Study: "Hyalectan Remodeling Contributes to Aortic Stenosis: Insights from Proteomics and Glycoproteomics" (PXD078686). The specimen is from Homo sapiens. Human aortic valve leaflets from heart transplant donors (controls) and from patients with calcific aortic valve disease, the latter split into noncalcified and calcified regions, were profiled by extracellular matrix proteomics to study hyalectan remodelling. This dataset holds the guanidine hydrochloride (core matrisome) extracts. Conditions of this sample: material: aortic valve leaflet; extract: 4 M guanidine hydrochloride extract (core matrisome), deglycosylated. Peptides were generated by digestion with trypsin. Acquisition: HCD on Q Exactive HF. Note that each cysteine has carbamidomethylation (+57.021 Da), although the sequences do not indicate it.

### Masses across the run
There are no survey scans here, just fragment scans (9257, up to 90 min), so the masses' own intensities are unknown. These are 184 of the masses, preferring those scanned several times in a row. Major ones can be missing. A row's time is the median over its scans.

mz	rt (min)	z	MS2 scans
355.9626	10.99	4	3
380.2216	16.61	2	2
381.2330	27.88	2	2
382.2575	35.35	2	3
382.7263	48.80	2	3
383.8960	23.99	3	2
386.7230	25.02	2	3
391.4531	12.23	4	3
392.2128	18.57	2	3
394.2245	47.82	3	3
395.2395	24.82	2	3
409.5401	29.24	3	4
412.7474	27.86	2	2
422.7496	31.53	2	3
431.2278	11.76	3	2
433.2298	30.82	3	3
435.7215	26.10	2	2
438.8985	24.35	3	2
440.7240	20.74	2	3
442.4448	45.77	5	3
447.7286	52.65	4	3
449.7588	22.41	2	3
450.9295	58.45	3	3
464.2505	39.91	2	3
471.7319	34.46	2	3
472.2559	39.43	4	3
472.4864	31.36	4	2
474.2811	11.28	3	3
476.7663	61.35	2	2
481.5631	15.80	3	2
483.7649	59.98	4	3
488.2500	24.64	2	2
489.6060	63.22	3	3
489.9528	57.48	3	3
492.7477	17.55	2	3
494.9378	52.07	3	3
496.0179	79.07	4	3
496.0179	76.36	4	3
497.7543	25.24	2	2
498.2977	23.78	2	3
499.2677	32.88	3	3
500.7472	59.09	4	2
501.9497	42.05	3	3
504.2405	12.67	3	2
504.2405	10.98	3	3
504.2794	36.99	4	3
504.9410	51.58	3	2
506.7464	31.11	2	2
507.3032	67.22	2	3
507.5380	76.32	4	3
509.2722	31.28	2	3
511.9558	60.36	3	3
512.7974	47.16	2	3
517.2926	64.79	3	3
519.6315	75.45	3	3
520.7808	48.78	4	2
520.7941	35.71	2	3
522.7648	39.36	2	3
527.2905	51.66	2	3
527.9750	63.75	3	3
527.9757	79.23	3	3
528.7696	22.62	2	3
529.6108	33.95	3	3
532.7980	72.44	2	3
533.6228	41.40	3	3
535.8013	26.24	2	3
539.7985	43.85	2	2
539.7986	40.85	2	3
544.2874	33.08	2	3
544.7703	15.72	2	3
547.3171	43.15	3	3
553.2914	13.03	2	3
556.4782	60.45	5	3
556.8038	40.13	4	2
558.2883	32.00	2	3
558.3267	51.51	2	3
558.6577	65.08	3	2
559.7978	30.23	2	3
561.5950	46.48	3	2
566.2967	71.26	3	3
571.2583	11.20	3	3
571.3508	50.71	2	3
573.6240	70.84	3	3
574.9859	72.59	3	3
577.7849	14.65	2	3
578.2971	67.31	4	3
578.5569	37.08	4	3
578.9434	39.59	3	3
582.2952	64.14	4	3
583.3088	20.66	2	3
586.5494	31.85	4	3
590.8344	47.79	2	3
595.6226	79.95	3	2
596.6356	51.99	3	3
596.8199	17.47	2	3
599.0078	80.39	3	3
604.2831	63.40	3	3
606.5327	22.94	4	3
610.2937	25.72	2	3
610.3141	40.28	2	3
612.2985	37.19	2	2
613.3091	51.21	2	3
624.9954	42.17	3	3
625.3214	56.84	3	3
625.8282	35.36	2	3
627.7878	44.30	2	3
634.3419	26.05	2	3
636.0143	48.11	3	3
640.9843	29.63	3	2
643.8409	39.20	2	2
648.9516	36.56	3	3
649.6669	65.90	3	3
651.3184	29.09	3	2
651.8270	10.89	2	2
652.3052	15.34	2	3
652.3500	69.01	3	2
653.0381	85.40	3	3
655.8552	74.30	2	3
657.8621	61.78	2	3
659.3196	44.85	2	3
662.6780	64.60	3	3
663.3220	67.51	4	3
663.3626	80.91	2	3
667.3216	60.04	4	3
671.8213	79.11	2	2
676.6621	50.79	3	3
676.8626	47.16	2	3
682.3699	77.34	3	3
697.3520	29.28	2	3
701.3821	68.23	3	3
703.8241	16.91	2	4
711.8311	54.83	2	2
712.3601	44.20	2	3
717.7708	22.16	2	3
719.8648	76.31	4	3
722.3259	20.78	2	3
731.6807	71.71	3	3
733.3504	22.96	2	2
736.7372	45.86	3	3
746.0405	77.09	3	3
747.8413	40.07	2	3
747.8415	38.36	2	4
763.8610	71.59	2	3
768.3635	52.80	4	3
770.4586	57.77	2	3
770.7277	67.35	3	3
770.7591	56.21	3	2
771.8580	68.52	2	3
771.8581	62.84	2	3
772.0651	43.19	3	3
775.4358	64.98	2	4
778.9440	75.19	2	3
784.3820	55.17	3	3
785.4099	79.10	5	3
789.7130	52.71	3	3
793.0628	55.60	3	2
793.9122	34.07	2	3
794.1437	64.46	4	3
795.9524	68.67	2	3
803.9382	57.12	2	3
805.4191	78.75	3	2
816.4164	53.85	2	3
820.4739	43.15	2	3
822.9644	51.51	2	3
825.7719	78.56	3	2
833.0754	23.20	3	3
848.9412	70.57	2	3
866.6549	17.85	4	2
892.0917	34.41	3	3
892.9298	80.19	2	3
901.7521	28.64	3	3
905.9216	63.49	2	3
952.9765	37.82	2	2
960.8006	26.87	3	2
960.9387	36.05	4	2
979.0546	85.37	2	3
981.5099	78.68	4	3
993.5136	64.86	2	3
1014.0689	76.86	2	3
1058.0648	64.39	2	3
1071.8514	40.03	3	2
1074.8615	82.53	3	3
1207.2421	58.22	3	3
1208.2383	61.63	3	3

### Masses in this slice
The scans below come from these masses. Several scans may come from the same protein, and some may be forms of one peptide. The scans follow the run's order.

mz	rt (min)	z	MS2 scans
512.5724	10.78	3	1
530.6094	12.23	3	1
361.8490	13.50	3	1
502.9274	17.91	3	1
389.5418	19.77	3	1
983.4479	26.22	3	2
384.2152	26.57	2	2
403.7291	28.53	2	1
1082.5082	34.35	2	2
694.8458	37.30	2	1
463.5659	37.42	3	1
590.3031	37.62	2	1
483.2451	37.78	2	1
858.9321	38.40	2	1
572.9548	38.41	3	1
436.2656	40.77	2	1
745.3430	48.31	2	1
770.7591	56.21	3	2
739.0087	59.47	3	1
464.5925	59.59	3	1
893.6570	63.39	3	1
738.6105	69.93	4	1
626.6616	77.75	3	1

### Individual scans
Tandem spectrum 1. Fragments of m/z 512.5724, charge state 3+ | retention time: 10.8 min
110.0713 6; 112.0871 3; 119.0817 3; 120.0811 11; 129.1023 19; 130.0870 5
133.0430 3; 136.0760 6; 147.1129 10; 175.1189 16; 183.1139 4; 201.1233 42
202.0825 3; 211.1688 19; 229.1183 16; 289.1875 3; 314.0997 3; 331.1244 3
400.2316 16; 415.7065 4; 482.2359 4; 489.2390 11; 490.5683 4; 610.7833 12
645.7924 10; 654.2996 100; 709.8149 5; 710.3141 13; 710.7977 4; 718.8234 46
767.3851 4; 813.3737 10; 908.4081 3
Proposed sequence: VESNEFCNRPQR 99%
Fragment assignments:
112.0871,R-NH3 immonium
120.0811,F immonium
133.0430,C(cam) immonium
175.1189,y1
201.1233,a2
202.0825,internal-SN
229.1183,b2
331.1244,internal-ESN
400.2316,y3
415.7065,y6++
489.2390,y7++
610.7833,y9++
645.7924,y10-NH3++
654.2996,y10++
709.8149,y11-H2O++
710.3141,y11-NH3++
718.8234,y11++
813.3737,y6-NH3

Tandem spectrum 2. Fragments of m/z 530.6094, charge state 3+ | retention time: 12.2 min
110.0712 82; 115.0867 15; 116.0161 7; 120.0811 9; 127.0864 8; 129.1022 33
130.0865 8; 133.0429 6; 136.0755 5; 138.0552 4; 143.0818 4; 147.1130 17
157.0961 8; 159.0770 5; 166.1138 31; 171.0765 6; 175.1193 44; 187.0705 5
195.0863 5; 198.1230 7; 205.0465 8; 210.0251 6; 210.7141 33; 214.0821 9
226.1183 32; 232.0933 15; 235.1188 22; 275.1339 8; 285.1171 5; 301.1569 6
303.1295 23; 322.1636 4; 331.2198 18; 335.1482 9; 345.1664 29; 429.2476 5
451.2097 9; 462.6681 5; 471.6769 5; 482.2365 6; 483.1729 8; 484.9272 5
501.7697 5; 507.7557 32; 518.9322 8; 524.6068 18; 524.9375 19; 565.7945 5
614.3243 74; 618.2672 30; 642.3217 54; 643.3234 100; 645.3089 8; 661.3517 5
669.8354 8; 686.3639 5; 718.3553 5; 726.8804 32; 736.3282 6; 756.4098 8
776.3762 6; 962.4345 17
Proposed sequence: HPQPQGLEVTGDRR 99%
Fragment assignments:
110.0712,H immonium
166.1138,y2++
175.1193,y1
235.1188,b2
331.2198,y2
345.1664,b3-H2O
501.7697,y9++
524.6068,p-H2O+++
524.9375,p-NH3+++
565.7945,y10++
614.3243,y11++
645.3089,b6
669.8354,y12-NH3++
686.3639,y6-NH3
726.8804,y13++

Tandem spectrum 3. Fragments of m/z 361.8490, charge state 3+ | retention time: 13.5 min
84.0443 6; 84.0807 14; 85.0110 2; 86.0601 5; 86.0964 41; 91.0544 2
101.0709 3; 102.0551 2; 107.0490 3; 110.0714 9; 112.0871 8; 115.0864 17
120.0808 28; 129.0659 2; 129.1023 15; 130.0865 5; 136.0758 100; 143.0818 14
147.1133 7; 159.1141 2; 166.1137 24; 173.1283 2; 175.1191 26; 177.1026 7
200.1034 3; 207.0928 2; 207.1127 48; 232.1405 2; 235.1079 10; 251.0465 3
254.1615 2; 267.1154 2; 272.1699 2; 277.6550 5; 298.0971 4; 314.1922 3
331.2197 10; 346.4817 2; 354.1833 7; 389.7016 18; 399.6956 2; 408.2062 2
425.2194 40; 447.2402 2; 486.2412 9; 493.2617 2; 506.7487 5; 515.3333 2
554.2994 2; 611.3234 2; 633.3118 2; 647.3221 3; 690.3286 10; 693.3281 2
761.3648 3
Proposed sequence: AYAAGFGDRR 99%
Fragment assignments:
101.0709,internal-AG-CO
112.0871,R-NH3 immonium
115.0864,internal-AA-CO
120.0808,F immonium
129.0659,internal-AG
136.0758,Y immonium
143.0818,internal-AA
166.1137,y2++
175.1191,y1
200.1034,internal-AAG
207.1127,a2
235.1079,b2
314.1922,y2-NH3
331.2197,y2
354.1833,y6++
389.7016,y7++
425.2194,y8++
486.2412,y4-NH3
506.7487,y9++
633.3118,y5-NH3
690.3286,y6-NH3
761.3648,y7-NH3

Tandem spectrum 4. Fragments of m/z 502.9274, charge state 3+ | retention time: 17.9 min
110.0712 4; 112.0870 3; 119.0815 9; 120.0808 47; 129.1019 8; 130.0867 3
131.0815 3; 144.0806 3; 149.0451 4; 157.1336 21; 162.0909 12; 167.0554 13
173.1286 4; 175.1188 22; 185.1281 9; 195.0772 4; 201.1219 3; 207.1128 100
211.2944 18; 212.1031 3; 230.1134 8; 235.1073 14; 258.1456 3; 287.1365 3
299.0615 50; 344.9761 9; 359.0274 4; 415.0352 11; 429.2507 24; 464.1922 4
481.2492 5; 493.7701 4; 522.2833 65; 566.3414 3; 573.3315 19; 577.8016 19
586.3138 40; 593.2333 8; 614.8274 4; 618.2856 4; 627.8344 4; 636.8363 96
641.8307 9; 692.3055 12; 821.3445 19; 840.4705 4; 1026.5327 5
Proposed sequence: SFTQGEGARPLSTR 99%
Fragment assignments:
112.0870,R-NH3 immonium
120.0808,F immonium
173.1286,internal-LS-CO
175.1188,y1
201.1219,internal-LS
207.1128,a2
212.1031,internal-TQ-H2O
230.1134,internal-TQ
235.1073,b2
287.1365,internal-TQG
429.2507,y8++
493.7701,y9++
522.2833,y10++
573.3315,y5
577.8016,y11-NH3++
586.3138,y11++
627.8344,y12-H2O++
636.8363,y12++
840.4705,y8-NH3
1026.5327,y10-NH3
Probably co-isolated: ALEVEECR, 2+, precursor 503.24. Ions: b2 185.1281, y3 464.1922, y4 593.2333, y5 692.3055, y6 821.3445

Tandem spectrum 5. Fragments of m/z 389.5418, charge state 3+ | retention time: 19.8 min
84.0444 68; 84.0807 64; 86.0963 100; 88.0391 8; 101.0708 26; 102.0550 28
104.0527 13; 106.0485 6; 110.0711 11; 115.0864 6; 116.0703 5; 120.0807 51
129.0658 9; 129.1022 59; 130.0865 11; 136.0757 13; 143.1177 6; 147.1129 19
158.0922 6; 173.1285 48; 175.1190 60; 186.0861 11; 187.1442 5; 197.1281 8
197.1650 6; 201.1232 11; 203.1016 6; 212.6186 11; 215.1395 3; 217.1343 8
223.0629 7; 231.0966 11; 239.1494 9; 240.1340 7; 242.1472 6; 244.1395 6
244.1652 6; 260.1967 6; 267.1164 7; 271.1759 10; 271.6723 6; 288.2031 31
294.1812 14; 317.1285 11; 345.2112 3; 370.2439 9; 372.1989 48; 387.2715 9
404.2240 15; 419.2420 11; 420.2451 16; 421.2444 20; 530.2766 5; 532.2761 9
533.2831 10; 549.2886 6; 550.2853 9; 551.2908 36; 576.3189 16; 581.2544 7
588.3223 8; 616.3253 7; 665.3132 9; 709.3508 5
Proposed sequence: SRQPFFTQR 99%
Fragment assignments:
84.0444,Q-NH3 immonium
101.0708,Q immonium
120.0807,F immonium
158.0922,y1-NH3
175.1190,y1
244.1395,b2
372.1989,b3
404.2240,y3
533.2831,y4-H2O
551.2908,y4
588.3223,a5
616.3253,b5

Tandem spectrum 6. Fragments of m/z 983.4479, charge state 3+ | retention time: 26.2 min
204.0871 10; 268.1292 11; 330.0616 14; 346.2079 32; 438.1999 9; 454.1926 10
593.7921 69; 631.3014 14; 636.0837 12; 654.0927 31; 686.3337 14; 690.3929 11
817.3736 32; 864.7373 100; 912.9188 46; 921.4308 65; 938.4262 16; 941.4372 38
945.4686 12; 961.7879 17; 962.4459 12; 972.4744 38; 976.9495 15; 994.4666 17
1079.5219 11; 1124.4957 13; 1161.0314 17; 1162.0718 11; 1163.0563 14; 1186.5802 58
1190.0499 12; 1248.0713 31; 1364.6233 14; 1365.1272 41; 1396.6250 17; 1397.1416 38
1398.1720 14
Proposed sequence: none found

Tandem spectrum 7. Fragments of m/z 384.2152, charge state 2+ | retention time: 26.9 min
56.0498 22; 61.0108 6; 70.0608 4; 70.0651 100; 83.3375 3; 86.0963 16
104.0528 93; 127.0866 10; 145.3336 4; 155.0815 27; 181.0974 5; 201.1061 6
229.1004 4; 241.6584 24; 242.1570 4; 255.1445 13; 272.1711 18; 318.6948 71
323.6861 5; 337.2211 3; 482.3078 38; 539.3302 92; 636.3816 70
Proposed sequence: MPGPLPR 98%
Fragment assignments:
70.0651,P immonium
86.0963,L/I immonium
104.0528,M immonium
127.0866,internal-PG-CO
155.0815,internal-PG
201.1061,a2
229.1004,b2
241.6584,y4++
255.1445,y2-NH3
272.1711,y2
318.6948,y6++
482.3078,y4
539.3302,y5
636.3816,y6

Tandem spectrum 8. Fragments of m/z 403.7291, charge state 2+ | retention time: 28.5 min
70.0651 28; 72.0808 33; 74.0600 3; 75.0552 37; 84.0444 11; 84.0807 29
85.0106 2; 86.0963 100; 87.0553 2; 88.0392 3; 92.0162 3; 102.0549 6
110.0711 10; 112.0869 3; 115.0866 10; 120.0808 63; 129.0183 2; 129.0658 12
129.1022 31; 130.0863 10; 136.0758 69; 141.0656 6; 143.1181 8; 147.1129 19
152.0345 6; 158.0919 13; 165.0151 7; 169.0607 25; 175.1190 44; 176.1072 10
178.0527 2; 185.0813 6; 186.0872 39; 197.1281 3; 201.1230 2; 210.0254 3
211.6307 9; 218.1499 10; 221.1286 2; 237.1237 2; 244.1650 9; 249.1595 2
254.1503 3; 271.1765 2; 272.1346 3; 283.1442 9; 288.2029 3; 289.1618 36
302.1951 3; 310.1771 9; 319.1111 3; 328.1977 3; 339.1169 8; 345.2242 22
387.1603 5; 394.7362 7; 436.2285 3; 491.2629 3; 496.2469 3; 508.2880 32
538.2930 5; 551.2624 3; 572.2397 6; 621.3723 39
Proposed sequence: GQLYGLR 99%
Fragment assignments:
84.0444,Q-NH3 immonium
86.0963,L/I immonium
112.0869,R-NH3 immonium
136.0758,Y immonium
158.0919,a2
169.0607,b2-NH3
175.1190,y1
186.0872,b2
271.1765,a3
288.2029,y2
328.1977,y3-NH3
345.2242,y3
491.2629,y4-NH3
508.2880,y4
621.3723,y5

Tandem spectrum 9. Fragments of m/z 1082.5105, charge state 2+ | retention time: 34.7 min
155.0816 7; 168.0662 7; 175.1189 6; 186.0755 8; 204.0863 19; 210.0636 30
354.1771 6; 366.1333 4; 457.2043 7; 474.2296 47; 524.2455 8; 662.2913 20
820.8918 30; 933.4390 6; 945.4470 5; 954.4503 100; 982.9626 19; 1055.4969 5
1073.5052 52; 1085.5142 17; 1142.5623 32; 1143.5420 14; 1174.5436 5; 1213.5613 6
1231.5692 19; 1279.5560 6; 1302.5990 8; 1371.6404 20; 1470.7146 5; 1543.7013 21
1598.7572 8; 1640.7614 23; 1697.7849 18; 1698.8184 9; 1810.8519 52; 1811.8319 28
Proposed sequence: no reliable match

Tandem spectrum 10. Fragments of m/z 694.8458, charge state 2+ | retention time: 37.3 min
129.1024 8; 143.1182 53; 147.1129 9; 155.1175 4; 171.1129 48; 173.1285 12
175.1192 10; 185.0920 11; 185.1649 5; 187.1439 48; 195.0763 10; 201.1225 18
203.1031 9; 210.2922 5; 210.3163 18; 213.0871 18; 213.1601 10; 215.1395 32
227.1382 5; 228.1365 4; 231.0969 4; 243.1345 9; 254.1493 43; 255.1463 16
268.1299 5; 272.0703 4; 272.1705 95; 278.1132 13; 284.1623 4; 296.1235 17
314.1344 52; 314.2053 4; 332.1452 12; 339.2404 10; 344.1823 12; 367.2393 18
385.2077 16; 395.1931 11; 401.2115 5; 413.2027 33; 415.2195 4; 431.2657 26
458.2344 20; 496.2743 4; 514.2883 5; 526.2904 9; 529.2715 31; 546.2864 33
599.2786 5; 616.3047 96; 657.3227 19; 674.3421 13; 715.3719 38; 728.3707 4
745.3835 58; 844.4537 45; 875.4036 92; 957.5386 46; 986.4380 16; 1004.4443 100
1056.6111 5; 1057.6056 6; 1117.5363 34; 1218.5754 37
Proposed sequence: AVTLECVSAGEPR 99%
Fragment assignments:
143.1182,a2
171.1129,b2
173.1285,internal-VT-CO
175.1192,y1
187.1439,internal-TL-CO
201.1225,internal-VT
215.1395,internal-TL
243.1345,internal-LE
254.1493,b3-H2O
255.1463,y2-NH3
272.1705,y2
314.2053,internal-VTL
344.1823,internal-TLE
401.2115,y3
458.2344,y4
496.2743,b5-H2O
514.2883,b5
529.2715,y5
599.2786,y6-NH3
616.3047,y6
715.3719,y7
875.4036,y8
986.4380,y9-H2O
1004.4443,y9
1218.5754,y11

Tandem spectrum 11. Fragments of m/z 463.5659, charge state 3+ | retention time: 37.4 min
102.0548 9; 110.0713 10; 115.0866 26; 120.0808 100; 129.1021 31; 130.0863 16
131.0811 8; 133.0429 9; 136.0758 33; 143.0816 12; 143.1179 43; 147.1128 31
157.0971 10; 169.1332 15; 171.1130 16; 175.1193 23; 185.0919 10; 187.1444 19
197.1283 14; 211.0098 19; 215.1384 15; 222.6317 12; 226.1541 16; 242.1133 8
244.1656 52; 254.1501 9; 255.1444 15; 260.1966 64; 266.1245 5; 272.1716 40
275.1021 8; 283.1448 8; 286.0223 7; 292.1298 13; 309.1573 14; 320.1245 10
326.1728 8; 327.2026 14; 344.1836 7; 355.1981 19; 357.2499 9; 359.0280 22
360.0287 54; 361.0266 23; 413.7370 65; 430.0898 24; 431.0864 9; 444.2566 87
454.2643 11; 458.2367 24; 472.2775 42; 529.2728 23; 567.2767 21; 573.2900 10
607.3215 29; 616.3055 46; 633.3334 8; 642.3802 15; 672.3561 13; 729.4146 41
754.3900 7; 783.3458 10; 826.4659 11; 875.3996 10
Same neutral mass as scan 10, in a different charge state and at about the same time. The peaks in common include that scan's b2, y1, y2, y4, y5, y6 and y8.
Proposed sequence: AVTLECVSAGEPR 99%
Fragment assignments:
102.0548,E immonium
133.0429,C(cam) immonium
143.1179,a2
171.1130,b2
175.1193,y1
244.1656,a3
254.1501,b3-H2O
255.1444,y2-NH3
272.1716,y2
326.1728,internal-TLE-H2O
344.1836,internal-TLE
458.2367,y4
529.2728,y5
616.3055,y6
875.3996,y8
Probably co-isolated: VPSGLPDLK, 2+, precursor 463.27. Ions: y1 147.1128, b2 197.1283, y2 260.1966, b5 454.2643, y4 472.2775, y6 642.3802, y7 729.4146, y8 826.4659

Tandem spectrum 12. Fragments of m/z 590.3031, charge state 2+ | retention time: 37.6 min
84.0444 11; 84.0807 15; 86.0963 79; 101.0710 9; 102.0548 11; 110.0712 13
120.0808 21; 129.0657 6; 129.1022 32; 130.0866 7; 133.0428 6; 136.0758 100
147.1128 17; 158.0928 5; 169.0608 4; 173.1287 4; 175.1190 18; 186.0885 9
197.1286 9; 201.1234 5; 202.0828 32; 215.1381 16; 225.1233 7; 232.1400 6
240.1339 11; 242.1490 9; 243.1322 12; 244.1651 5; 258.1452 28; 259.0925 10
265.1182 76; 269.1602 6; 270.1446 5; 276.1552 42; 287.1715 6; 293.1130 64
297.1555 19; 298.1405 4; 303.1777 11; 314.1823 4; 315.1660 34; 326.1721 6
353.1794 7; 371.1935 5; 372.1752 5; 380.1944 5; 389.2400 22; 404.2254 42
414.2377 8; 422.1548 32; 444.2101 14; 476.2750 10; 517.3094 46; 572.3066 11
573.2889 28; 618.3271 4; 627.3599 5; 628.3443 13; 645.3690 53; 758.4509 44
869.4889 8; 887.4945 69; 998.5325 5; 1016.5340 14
Proposed sequence: YEELQITAGR 99%
Fragment assignments:
84.0444,E-H2O immonium
86.0963,L/I immonium
101.0710,Q immonium
102.0548,E immonium
129.0657,internal-AG
136.0758,Y immonium
158.0928,y1-NH3
175.1190,y1
197.1286,internal-IT-H2O
215.1381,internal-IT
225.1233,internal-EL-H2O
232.1400,y2
242.1490,internal-LQ
243.1322,internal-EL
259.0925,internal-EE
265.1182,a2
293.1130,b2
303.1777,y3
314.1823,y6-H2O++
353.1794,internal-ELQ-H2O
371.1935,internal-ELQ
372.1752,internal-EEL
404.2254,y4
414.2377,internal-QITA
422.1548,b3
517.3094,y5
627.3599,y6-H2O
628.3443,y6-NH3
645.3690,y6
758.4509,y7
869.4889,y8-H2O
887.4945,y8
998.5325,y9-H2O
1016.5340,y9

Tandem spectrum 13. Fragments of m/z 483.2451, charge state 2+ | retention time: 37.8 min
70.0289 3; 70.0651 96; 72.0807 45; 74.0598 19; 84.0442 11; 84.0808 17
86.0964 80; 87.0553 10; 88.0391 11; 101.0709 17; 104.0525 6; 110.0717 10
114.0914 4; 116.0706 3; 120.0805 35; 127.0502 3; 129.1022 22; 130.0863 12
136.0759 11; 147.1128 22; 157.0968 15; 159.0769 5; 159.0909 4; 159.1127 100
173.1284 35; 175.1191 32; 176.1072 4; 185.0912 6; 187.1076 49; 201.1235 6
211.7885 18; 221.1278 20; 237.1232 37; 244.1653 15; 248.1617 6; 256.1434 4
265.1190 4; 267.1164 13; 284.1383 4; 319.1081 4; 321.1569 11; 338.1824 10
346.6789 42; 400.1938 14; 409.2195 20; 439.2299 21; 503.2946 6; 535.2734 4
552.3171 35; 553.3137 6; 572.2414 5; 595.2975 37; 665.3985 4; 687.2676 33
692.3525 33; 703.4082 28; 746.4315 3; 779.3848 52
Proposed sequence: SVSPWAYR 99%
Fragment assignments:
70.0651,P immonium
72.0807,V immonium
136.0759,Y immonium
157.0968,internal-SP-CO
159.0909,W immonium
159.1127,a2
175.1191,y1
185.0912,internal-SP
187.1076,b2
256.1434,internal-PW-CO
284.1383,internal-PW
321.1569,y2-NH3
338.1824,y2
346.6789,y5++
409.2195,y3
595.2975,y4
692.3525,y5
779.3848,y6

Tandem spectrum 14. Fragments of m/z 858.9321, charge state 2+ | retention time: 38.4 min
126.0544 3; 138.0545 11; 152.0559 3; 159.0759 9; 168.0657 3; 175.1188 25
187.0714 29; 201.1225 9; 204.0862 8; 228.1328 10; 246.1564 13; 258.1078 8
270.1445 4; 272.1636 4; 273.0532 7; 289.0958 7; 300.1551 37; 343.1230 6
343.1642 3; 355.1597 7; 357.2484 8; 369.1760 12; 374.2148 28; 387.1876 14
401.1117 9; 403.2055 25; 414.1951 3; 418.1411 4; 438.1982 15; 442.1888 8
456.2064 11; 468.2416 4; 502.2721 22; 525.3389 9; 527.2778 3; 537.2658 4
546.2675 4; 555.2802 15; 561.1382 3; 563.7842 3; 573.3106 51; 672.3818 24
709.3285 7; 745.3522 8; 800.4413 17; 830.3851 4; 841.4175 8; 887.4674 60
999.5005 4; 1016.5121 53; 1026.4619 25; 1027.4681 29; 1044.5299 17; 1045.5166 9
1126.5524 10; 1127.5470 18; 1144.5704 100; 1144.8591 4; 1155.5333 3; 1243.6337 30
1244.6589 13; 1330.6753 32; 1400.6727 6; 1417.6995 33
Proposed sequence: DALSSVQESQVAQQAR 99%
Fragment assignments:
159.0759,a2
175.1188,y1
187.0714,b2
201.1225,internal-LS
228.1328,internal-VQ
246.1564,y2
258.1078,internal-QE
272.1636,a3
300.1551,b3
369.1760,b4-H2O
374.2148,y3
387.1876,b4
456.2064,b5-H2O
502.2721,y4
555.2802,b6-H2O
563.7842,y10-H2O++
573.3106,y5
672.3818,y6
800.4413,y7
830.3851,b8
887.4674,y8
999.5005,y9-NH3
1016.5121,y9
1027.4681,b10-H2O
1126.5524,b11-H2O
1127.5470,y10-NH3
1243.6337,y11
1330.6753,y12
1400.6727,y13-NH3
1417.6995,y13

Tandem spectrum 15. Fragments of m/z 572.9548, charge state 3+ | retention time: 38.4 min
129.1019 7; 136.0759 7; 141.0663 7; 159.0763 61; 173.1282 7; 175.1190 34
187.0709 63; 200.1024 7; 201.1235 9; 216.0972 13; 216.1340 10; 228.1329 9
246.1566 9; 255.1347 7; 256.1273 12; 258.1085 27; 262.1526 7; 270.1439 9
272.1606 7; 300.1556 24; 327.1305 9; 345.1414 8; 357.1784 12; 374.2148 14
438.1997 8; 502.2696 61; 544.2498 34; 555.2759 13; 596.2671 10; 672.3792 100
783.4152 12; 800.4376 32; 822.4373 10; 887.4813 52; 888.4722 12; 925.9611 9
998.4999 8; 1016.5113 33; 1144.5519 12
Same neutral mass as scan 14, at another charge and at about the same time. Recurring here: scan 14's b3, y1, y2, y3, y4, y6, y7 and y9.
Proposed sequence: DALSSVQESQVAQQAR 99%
Fragment assignments:
159.0763,a2
173.1282,internal-LS-CO
175.1190,y1
187.0709,b2
200.1024,internal-AQ
201.1235,internal-LS
216.0972,internal-SQ
228.1329,internal-VQ
246.1566,y2
258.1085,internal-QE
272.1606,a3
300.1556,b3
327.1305,internal-QES-H2O
345.1414,internal-QES
357.1784,internal-VQE
374.2148,y3
502.2696,y4
555.2759,b6-H2O
672.3792,y6
783.4152,y7-NH3
800.4376,y7
998.4999,y9-H2O
1016.5113,y9
1144.5519,b11

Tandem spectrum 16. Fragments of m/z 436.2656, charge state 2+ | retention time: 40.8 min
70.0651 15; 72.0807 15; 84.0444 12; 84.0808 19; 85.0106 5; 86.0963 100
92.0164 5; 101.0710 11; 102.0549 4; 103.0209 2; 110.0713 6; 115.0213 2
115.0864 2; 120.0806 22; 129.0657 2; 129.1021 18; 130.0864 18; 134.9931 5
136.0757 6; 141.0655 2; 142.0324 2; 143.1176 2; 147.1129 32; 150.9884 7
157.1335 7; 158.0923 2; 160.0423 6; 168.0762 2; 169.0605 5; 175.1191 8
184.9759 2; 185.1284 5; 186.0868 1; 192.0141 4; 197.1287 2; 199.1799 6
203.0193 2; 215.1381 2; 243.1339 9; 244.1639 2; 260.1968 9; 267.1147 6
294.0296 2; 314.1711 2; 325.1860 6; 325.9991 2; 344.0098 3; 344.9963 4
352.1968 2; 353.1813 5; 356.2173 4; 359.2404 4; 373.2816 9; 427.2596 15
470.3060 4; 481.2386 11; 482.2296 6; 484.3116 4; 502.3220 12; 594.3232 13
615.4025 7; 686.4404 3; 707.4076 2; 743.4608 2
Proposed sequence: QGALELIK 99%
Fragment assignments:
84.0444,E-H2O immonium
84.0808,K-NH3 immonium
86.0963,L/I immonium
101.0710,a1
102.0549,E immonium
129.0657,internal-GA
129.1021,y1-H2O
130.0864,y1-NH3
147.1129,y1
157.1335,internal-AL-CO
158.0923,a2
168.0762,b2-H2O
169.0605,b2-NH3
185.1284,internal-AL
186.0868,b2
215.1381,internal-LE-CO
243.1339,internal-LE
260.1968,y2
314.1711,internal-ALE
352.1968,b4-H2O
353.1813,b4-NH3
356.2173,internal-LEL
373.2816,y3
427.2596,p-H2O++
481.2386,b5-H2O
482.2296,b5-NH3
484.3116,y4-H2O
502.3220,y4
594.3232,b6-H2O
615.4025,y5
686.4404,y6
707.4076,b7-H2O
743.4608,y7

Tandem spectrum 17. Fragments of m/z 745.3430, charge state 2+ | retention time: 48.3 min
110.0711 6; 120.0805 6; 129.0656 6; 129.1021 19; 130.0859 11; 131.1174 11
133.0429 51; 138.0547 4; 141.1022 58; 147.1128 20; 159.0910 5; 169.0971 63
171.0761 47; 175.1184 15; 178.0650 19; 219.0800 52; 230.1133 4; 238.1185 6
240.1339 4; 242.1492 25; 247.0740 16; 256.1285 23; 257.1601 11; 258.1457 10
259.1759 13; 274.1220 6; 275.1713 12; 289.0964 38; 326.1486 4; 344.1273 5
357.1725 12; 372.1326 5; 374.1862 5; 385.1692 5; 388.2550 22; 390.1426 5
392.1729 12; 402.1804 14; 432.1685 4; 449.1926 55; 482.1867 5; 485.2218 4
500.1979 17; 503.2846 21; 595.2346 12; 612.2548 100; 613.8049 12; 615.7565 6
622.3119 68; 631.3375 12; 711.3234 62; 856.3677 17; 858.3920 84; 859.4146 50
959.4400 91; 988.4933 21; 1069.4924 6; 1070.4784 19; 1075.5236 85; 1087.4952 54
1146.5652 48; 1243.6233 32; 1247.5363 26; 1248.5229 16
Proposed sequence: DMPASEDLQDLQK 99%
Fragment assignments:
129.1021,y1-H2O
130.0859,y1-NH3
147.1128,y1
219.0800,a2
238.1185,internal-PAS-H2O
247.0740,b2
256.1285,internal-PAS
257.1601,y2-H2O
258.1457,y2-NH3
275.1713,y2
344.1273,b3
385.1692,internal-PASE
388.2550,y3
500.1979,internal-PASED
503.2846,y4
622.3119,y11++
631.3375,y5
988.4933,y8
1075.5236,y9
1146.5652,y10
1243.6233,y11

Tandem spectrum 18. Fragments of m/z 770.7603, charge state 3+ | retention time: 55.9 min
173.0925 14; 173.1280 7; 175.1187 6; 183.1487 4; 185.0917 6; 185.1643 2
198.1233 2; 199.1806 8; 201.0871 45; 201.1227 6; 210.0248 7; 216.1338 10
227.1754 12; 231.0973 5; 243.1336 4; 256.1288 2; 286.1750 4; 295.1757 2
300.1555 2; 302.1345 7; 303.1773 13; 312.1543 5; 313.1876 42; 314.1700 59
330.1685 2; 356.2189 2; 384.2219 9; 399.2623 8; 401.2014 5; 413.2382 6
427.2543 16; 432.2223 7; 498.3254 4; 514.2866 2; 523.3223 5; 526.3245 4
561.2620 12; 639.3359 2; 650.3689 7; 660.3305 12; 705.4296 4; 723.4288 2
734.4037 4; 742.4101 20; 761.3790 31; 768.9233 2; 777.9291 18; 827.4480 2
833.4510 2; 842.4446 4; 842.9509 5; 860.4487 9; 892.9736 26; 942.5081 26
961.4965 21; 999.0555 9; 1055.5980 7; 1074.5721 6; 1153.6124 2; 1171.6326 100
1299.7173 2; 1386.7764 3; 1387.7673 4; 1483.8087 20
Proposed sequence: AELLVTEAPSKPITVTVEEQR 99%
Fragment assignments:
173.0925,a2
173.1280,internal-VT-CO
175.1187,y1
185.0917,internal-PS
198.1233,internal-SK-H2O
199.1806,internal-LL-CO
201.0871,b2
201.1227,internal-VT
216.1338,internal-SK
227.1754,internal-LL
231.0973,internal-TE
243.1336,internal-EL
256.1288,internal-APS
286.1750,a3
295.1757,internal-PSK-H2O
302.1345,internal-TEA
303.1773,y2
312.1543,internal-VTE-H2O
313.1876,internal-PSK
314.1700,b3
330.1685,internal-VTE
356.2189,internal-ELL
384.2219,internal-APSK
399.2623,a4
401.2014,internal-VTEA
427.2543,b4
432.2223,y3
498.3254,a5
523.3223,internal-PSKPI
526.3245,b5
561.2620,y4
650.3689,y11++
660.3305,y5
742.4101,y13++
761.3790,y6
768.9233,y14-H2O++
777.9291,y14++
827.4480,b8
833.4510,y15-H2O++
842.4446,y15++
842.9509,y15++ iso1
860.4487,y7
892.9736,y16++
942.5081,y17++
961.4965,y8
999.0555,y18++
1055.5980,y19++
1074.5721,y9
1153.6124,y10-H2O
1171.6326,y10
1299.7173,y11
1386.7764,y12
1483.8087,y13

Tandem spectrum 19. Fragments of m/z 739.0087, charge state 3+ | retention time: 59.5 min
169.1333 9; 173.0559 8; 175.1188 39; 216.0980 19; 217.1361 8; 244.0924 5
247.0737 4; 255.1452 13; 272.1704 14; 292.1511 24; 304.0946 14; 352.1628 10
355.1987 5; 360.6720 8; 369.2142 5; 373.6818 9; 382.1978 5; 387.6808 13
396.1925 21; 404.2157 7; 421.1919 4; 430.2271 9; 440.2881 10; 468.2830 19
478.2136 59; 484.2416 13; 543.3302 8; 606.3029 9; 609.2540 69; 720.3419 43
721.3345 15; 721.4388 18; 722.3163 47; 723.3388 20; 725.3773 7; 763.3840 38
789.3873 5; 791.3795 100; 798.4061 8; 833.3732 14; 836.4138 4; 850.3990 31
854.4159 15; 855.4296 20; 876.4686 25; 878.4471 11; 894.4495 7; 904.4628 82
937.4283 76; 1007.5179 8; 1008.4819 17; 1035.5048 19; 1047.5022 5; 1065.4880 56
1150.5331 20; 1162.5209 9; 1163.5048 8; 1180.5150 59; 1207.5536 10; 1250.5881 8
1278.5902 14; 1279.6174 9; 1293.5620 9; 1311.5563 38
Proposed sequence: YRGTAGNALMDGASQLMGEN(deam)R via the M+2 peak 55% / YRGTAGNALMDGASQ(deam)LMGENR via the M+2 peak 20% / YRGTAGNALMDGASQLMGENR via the M+3 peak 10%
The 1 Da shift has two readings: isotope or deamidation.
Fragment assignments (top candidate):
175.1188,y1
216.0980,internal-GAS
244.0924,internal-DGA
304.0946,internal-MDG
352.1628,b7-NH3++
360.6720,b7++
387.6808,b8-NH3++
396.1925,b8++
606.3029,b6
720.3419,b7
763.3840,a8
791.3795,b8
876.4686,a9
904.4628,b9
1035.5048,b10
1150.5331,b11
1207.5536,b12
1250.5881,a13
1278.5902,b13

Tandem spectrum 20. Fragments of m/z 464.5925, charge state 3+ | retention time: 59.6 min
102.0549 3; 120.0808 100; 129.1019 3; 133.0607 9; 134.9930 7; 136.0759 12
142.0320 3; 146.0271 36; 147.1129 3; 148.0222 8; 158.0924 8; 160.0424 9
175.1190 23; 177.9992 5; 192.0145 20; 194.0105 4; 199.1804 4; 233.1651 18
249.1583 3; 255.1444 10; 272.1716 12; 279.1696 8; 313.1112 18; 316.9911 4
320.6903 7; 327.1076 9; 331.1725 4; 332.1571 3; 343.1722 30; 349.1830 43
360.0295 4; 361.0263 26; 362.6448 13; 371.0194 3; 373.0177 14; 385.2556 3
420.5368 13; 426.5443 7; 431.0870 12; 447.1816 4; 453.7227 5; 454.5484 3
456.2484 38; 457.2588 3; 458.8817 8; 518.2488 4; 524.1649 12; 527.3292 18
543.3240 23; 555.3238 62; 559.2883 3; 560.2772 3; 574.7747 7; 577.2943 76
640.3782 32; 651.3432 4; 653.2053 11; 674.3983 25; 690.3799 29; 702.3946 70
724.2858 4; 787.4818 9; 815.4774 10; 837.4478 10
Proposed sequence: RADLVFIIDSSR 99%
Fragment assignments:
120.0808,F immonium
158.0924,y1-NH3
175.1190,y1
331.1725,y3-H2O
332.1571,y3-NH3
343.1722,b3
349.1830,y3
447.1816,y4-NH3
527.3292,a5
555.3238,b5
559.2883,y5-H2O
577.2943,y5
674.3983,a6
690.3799,y6
702.3946,b6
787.4818,a7
815.4774,b7
837.4478,y7

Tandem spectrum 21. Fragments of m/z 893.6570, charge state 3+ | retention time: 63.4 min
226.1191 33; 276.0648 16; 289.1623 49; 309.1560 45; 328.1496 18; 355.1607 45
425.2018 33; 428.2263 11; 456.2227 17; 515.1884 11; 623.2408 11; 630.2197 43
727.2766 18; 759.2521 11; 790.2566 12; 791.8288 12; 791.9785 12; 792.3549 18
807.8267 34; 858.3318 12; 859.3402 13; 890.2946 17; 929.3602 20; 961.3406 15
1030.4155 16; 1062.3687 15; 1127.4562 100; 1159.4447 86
Proposed sequence: unknown

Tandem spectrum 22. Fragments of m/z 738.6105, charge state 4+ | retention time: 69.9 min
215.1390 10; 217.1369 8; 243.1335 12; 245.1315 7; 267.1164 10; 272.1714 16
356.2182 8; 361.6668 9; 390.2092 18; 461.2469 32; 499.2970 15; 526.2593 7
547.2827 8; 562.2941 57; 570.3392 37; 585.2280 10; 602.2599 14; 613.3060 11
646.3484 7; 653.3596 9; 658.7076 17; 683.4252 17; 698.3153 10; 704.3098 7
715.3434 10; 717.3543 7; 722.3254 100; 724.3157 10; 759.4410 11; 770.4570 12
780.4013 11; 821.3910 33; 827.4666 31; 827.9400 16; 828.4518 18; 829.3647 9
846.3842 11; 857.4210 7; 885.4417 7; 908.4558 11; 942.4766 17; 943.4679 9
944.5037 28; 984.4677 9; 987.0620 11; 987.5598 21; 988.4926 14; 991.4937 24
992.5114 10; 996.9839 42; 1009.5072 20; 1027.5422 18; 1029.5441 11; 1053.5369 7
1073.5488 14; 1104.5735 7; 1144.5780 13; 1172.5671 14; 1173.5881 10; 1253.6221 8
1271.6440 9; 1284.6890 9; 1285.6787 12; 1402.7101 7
Proposed sequence: LENNMLMLPSVRPQDAGTYVCTATNR 90%
Fragment assignments:
215.1390,a2
217.1369,internal-ML-CO
243.1335,b2
245.1315,internal-ML
361.6668,y6++
390.2092,y3
461.2469,y4
562.2941,y5
585.2280,b5-NH3
602.2599,b5
698.3153,b6-NH3
704.3098,y6-H2O
715.3434,b6
722.3254,y6
821.3910,y7
829.3647,b7-NH3
846.3842,b7
996.9839,y18++

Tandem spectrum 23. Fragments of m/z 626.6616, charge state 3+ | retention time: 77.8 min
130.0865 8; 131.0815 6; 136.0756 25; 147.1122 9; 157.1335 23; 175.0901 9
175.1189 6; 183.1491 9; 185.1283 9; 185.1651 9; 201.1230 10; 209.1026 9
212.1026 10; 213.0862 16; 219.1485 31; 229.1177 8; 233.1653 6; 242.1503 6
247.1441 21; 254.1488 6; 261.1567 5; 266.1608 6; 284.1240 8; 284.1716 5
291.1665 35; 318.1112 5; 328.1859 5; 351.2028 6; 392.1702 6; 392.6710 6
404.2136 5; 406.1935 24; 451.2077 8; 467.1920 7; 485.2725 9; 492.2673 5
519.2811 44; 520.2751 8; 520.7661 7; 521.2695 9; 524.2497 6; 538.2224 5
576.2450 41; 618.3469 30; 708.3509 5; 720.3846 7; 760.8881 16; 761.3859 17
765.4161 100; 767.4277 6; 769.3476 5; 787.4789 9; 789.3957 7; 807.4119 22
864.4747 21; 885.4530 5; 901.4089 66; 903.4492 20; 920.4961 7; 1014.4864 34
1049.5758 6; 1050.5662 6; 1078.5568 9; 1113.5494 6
Proposed sequence: KCTEGPIDLVFVIDGSK 99%
Fragment assignments:
130.0865,y1-NH3
147.1122,y1
201.1230,internal-ID-CO
219.1485,internal-VF-CO
229.1177,internal-ID
247.1441,internal-VF
284.1240,internal-EGP
291.1665,y3
328.1859,internal-DLV
406.1935,y4
451.2077,b8++
519.2811,y5
576.2450,b5
618.3469,y6
765.4161,y7
769.3476,b7-NH3
864.4747,y8
901.4089,b8
1014.4864,b9
1113.5494,b10
Probably co-isolated: KVADALTNAVAHVDDMPNALSALSDLHAHK, 5+, precursor 625.72. Ions: y2 284.1716, b5 485.2725, y4 492.2673, y7 807.4119, y8 920.4961

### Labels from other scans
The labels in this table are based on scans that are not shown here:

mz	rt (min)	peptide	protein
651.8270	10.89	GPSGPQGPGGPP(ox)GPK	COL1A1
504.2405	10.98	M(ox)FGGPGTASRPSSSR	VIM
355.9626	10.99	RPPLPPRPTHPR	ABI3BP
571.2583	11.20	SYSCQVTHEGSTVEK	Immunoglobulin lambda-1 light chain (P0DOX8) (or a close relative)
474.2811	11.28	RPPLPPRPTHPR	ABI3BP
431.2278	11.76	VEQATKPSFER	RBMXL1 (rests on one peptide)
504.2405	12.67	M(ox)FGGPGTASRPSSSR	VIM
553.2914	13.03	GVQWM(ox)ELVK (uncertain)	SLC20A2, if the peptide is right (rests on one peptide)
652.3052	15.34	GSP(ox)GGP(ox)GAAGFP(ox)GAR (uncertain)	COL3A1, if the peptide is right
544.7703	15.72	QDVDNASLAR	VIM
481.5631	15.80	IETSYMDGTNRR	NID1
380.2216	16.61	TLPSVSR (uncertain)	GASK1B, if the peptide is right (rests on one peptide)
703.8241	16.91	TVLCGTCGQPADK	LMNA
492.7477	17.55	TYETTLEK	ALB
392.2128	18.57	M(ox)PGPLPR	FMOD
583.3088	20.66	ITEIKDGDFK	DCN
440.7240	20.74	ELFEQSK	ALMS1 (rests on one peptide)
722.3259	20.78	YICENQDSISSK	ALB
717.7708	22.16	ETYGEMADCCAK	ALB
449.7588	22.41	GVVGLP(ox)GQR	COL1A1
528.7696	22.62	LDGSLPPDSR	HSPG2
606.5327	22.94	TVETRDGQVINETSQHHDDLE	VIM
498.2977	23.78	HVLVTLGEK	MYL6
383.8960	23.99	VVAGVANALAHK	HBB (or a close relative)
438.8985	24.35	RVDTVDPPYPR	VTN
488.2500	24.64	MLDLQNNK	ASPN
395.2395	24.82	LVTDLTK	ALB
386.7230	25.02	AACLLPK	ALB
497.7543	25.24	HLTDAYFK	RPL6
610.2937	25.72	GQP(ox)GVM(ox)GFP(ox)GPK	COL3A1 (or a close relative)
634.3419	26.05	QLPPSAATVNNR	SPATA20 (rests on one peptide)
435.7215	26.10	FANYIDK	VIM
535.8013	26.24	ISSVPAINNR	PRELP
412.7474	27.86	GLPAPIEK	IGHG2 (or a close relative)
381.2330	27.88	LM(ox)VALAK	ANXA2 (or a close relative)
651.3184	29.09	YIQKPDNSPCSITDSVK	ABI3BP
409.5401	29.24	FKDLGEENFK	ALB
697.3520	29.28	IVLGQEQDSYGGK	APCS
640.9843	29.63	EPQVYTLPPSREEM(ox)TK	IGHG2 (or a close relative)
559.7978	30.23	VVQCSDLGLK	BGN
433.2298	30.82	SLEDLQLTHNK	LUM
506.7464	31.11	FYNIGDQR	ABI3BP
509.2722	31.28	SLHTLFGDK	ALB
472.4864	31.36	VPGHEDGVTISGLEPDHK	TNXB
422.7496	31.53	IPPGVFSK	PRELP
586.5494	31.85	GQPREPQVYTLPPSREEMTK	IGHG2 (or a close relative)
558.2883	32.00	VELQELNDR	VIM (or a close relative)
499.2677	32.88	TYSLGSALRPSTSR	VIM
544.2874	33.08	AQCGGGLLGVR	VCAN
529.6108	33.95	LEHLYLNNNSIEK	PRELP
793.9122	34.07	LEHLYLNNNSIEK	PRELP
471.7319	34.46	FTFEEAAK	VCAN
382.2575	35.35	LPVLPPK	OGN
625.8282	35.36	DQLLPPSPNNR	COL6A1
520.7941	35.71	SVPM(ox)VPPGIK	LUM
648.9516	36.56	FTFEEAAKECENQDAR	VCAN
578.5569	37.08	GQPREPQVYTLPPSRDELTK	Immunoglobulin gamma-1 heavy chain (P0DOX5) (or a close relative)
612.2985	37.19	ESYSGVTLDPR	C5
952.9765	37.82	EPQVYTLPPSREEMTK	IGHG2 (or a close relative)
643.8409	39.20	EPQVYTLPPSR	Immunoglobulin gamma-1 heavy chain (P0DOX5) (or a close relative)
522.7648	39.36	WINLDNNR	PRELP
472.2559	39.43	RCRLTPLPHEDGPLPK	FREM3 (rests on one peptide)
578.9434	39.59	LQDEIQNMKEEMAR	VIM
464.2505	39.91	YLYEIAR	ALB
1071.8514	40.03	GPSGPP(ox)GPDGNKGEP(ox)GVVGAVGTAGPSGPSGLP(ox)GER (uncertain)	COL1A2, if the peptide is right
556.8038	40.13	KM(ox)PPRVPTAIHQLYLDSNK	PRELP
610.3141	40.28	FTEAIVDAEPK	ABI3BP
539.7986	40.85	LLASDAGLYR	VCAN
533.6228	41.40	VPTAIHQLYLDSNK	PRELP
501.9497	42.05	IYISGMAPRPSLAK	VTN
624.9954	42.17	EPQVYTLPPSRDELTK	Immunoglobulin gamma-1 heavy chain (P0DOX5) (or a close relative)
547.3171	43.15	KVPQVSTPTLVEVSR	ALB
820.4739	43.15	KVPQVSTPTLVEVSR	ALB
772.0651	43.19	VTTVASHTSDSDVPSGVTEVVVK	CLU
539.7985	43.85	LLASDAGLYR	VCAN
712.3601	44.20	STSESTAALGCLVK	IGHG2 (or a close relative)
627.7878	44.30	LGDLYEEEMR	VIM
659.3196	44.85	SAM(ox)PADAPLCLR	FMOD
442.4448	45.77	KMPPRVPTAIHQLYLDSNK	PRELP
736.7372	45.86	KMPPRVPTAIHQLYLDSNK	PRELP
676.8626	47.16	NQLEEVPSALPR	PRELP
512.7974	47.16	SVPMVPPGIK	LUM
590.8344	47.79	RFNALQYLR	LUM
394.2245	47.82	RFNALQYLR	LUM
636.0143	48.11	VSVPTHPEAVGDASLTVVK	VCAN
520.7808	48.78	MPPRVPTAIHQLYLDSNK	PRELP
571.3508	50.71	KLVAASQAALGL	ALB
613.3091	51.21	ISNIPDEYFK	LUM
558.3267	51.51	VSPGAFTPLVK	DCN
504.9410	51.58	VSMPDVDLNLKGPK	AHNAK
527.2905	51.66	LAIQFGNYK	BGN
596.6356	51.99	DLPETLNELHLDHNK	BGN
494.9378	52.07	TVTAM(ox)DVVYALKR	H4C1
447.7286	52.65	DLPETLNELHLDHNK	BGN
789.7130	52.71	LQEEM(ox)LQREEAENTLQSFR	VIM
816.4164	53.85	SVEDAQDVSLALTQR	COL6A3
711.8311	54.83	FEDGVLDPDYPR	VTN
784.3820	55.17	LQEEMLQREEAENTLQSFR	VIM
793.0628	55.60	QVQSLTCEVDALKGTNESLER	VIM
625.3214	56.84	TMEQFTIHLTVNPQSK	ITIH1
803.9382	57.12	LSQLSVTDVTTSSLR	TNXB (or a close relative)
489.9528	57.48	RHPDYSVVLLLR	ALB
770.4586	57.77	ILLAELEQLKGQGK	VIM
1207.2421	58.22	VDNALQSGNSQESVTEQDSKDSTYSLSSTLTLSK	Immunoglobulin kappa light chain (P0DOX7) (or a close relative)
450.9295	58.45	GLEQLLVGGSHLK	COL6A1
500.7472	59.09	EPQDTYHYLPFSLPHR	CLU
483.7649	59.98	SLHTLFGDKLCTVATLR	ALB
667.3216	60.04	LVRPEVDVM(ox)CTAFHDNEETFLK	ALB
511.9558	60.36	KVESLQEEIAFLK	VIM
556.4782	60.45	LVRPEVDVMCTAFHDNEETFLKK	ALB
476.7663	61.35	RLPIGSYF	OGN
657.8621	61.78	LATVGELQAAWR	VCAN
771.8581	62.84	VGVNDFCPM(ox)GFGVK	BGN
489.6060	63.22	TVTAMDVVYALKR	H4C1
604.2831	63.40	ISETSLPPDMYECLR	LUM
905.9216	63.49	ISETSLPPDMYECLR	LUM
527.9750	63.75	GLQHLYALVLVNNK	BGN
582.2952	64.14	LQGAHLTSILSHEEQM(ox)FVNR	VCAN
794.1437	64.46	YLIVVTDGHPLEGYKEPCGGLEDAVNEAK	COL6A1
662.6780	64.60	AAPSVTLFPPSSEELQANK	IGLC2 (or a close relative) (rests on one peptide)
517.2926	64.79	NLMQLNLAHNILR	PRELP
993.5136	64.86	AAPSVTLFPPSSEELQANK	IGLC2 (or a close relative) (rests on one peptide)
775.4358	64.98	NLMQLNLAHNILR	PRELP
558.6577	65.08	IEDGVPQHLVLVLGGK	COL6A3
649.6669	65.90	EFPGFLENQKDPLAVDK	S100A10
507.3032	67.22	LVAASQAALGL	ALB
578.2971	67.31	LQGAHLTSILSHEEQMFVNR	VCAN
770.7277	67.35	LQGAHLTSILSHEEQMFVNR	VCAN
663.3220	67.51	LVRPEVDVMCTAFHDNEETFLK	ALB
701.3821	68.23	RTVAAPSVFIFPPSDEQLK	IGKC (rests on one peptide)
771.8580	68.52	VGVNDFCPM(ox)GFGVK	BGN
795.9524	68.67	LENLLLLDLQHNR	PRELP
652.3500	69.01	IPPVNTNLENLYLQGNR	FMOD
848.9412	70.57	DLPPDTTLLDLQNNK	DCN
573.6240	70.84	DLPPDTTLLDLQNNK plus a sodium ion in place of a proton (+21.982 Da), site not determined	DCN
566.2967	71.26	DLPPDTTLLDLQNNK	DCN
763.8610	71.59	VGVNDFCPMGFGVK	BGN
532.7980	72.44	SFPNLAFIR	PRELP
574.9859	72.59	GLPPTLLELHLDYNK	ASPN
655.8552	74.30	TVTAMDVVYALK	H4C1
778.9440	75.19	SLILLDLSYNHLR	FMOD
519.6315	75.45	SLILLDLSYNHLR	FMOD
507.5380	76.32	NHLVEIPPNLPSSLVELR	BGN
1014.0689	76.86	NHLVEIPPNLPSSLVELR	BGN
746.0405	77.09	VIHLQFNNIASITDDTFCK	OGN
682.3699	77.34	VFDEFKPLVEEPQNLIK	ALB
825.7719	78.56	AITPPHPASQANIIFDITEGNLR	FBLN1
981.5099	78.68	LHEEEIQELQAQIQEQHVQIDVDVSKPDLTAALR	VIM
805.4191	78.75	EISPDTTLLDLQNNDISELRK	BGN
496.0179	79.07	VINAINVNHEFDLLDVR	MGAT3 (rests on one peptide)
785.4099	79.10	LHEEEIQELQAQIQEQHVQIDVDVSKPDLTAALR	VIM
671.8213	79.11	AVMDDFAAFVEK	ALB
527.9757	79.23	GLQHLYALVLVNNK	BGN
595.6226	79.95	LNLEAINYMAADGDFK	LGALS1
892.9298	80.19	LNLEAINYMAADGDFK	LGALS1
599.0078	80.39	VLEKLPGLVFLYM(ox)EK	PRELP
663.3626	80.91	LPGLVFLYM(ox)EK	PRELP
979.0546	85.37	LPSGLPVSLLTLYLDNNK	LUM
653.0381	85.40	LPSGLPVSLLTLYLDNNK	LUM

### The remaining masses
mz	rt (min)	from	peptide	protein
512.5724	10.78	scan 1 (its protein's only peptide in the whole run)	VESNEFCNRPQR	BMPER (rests on one peptide)
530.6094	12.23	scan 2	HPQPQGLEVTGDRR	THSD4
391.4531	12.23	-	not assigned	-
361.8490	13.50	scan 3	AYAAGFGDRR	TNC
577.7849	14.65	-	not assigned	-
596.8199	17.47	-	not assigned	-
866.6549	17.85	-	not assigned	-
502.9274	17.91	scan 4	SFTQGEGARPLSTR	MATN2
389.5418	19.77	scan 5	SRQPFFTQR	LAMA4
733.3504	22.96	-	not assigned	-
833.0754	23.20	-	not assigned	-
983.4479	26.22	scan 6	not assigned	-
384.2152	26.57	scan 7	MPGPLPR	FMOD
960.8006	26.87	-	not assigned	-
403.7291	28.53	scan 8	GQLYGLR	CILP2
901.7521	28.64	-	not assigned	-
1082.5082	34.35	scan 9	not assigned	-
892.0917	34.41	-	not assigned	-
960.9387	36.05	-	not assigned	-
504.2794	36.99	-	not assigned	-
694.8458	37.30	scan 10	AVTLECVSAGEPR	HSPG2
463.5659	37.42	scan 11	AVTLECVSAGEPR	HSPG2
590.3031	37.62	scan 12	YEELQITAGR	KRT1 (or a close relative), a contaminant
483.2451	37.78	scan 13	SVSPWAYR	IL17D
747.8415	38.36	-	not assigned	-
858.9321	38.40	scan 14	DALSSVQESQVAQQAR	APOC3
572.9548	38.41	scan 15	DALSSVQESQVAQQAR	APOC3
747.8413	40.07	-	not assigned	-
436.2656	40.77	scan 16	QGALELIK	C3
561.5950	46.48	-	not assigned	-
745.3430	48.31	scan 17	DMPASEDLQDLQK	SELENOP
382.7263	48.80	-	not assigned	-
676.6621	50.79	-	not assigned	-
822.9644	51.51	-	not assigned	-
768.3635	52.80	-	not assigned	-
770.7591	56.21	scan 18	AELLVTEAPSKPITVTVEEQR	HSPG2
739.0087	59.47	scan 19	YRGTAGNALMDGASQLMGEN(deam)R via the M+2 peak (uncertain)	FGB
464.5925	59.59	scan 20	RADLVFIIDSSR	MATN2
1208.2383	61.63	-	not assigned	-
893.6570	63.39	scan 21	not assigned	-
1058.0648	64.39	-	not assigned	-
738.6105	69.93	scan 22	LENNMLMLPSVRPQDAGTYVCTATNR	HSPG2
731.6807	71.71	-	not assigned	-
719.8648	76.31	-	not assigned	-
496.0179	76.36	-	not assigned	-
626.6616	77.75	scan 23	KCTEGPIDLVFVIDGSK	MATN2
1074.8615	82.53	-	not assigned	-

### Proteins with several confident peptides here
- Scans 4, 20 and 23: 3 peptides of Matrilin-2 (MATN2, O00339). These scans cover residues 55-66, 648-664 and 745-758 of its 956 residues.
- Scans 10, 11, 18 and 22: 3 peptides of Basement membrane-specific heparan sulfate proteoglycan core protein (HSPG2, P98160). These scans cover residues 1759-1779, 3129-3141 and 3621-3646 of its 4391 residues.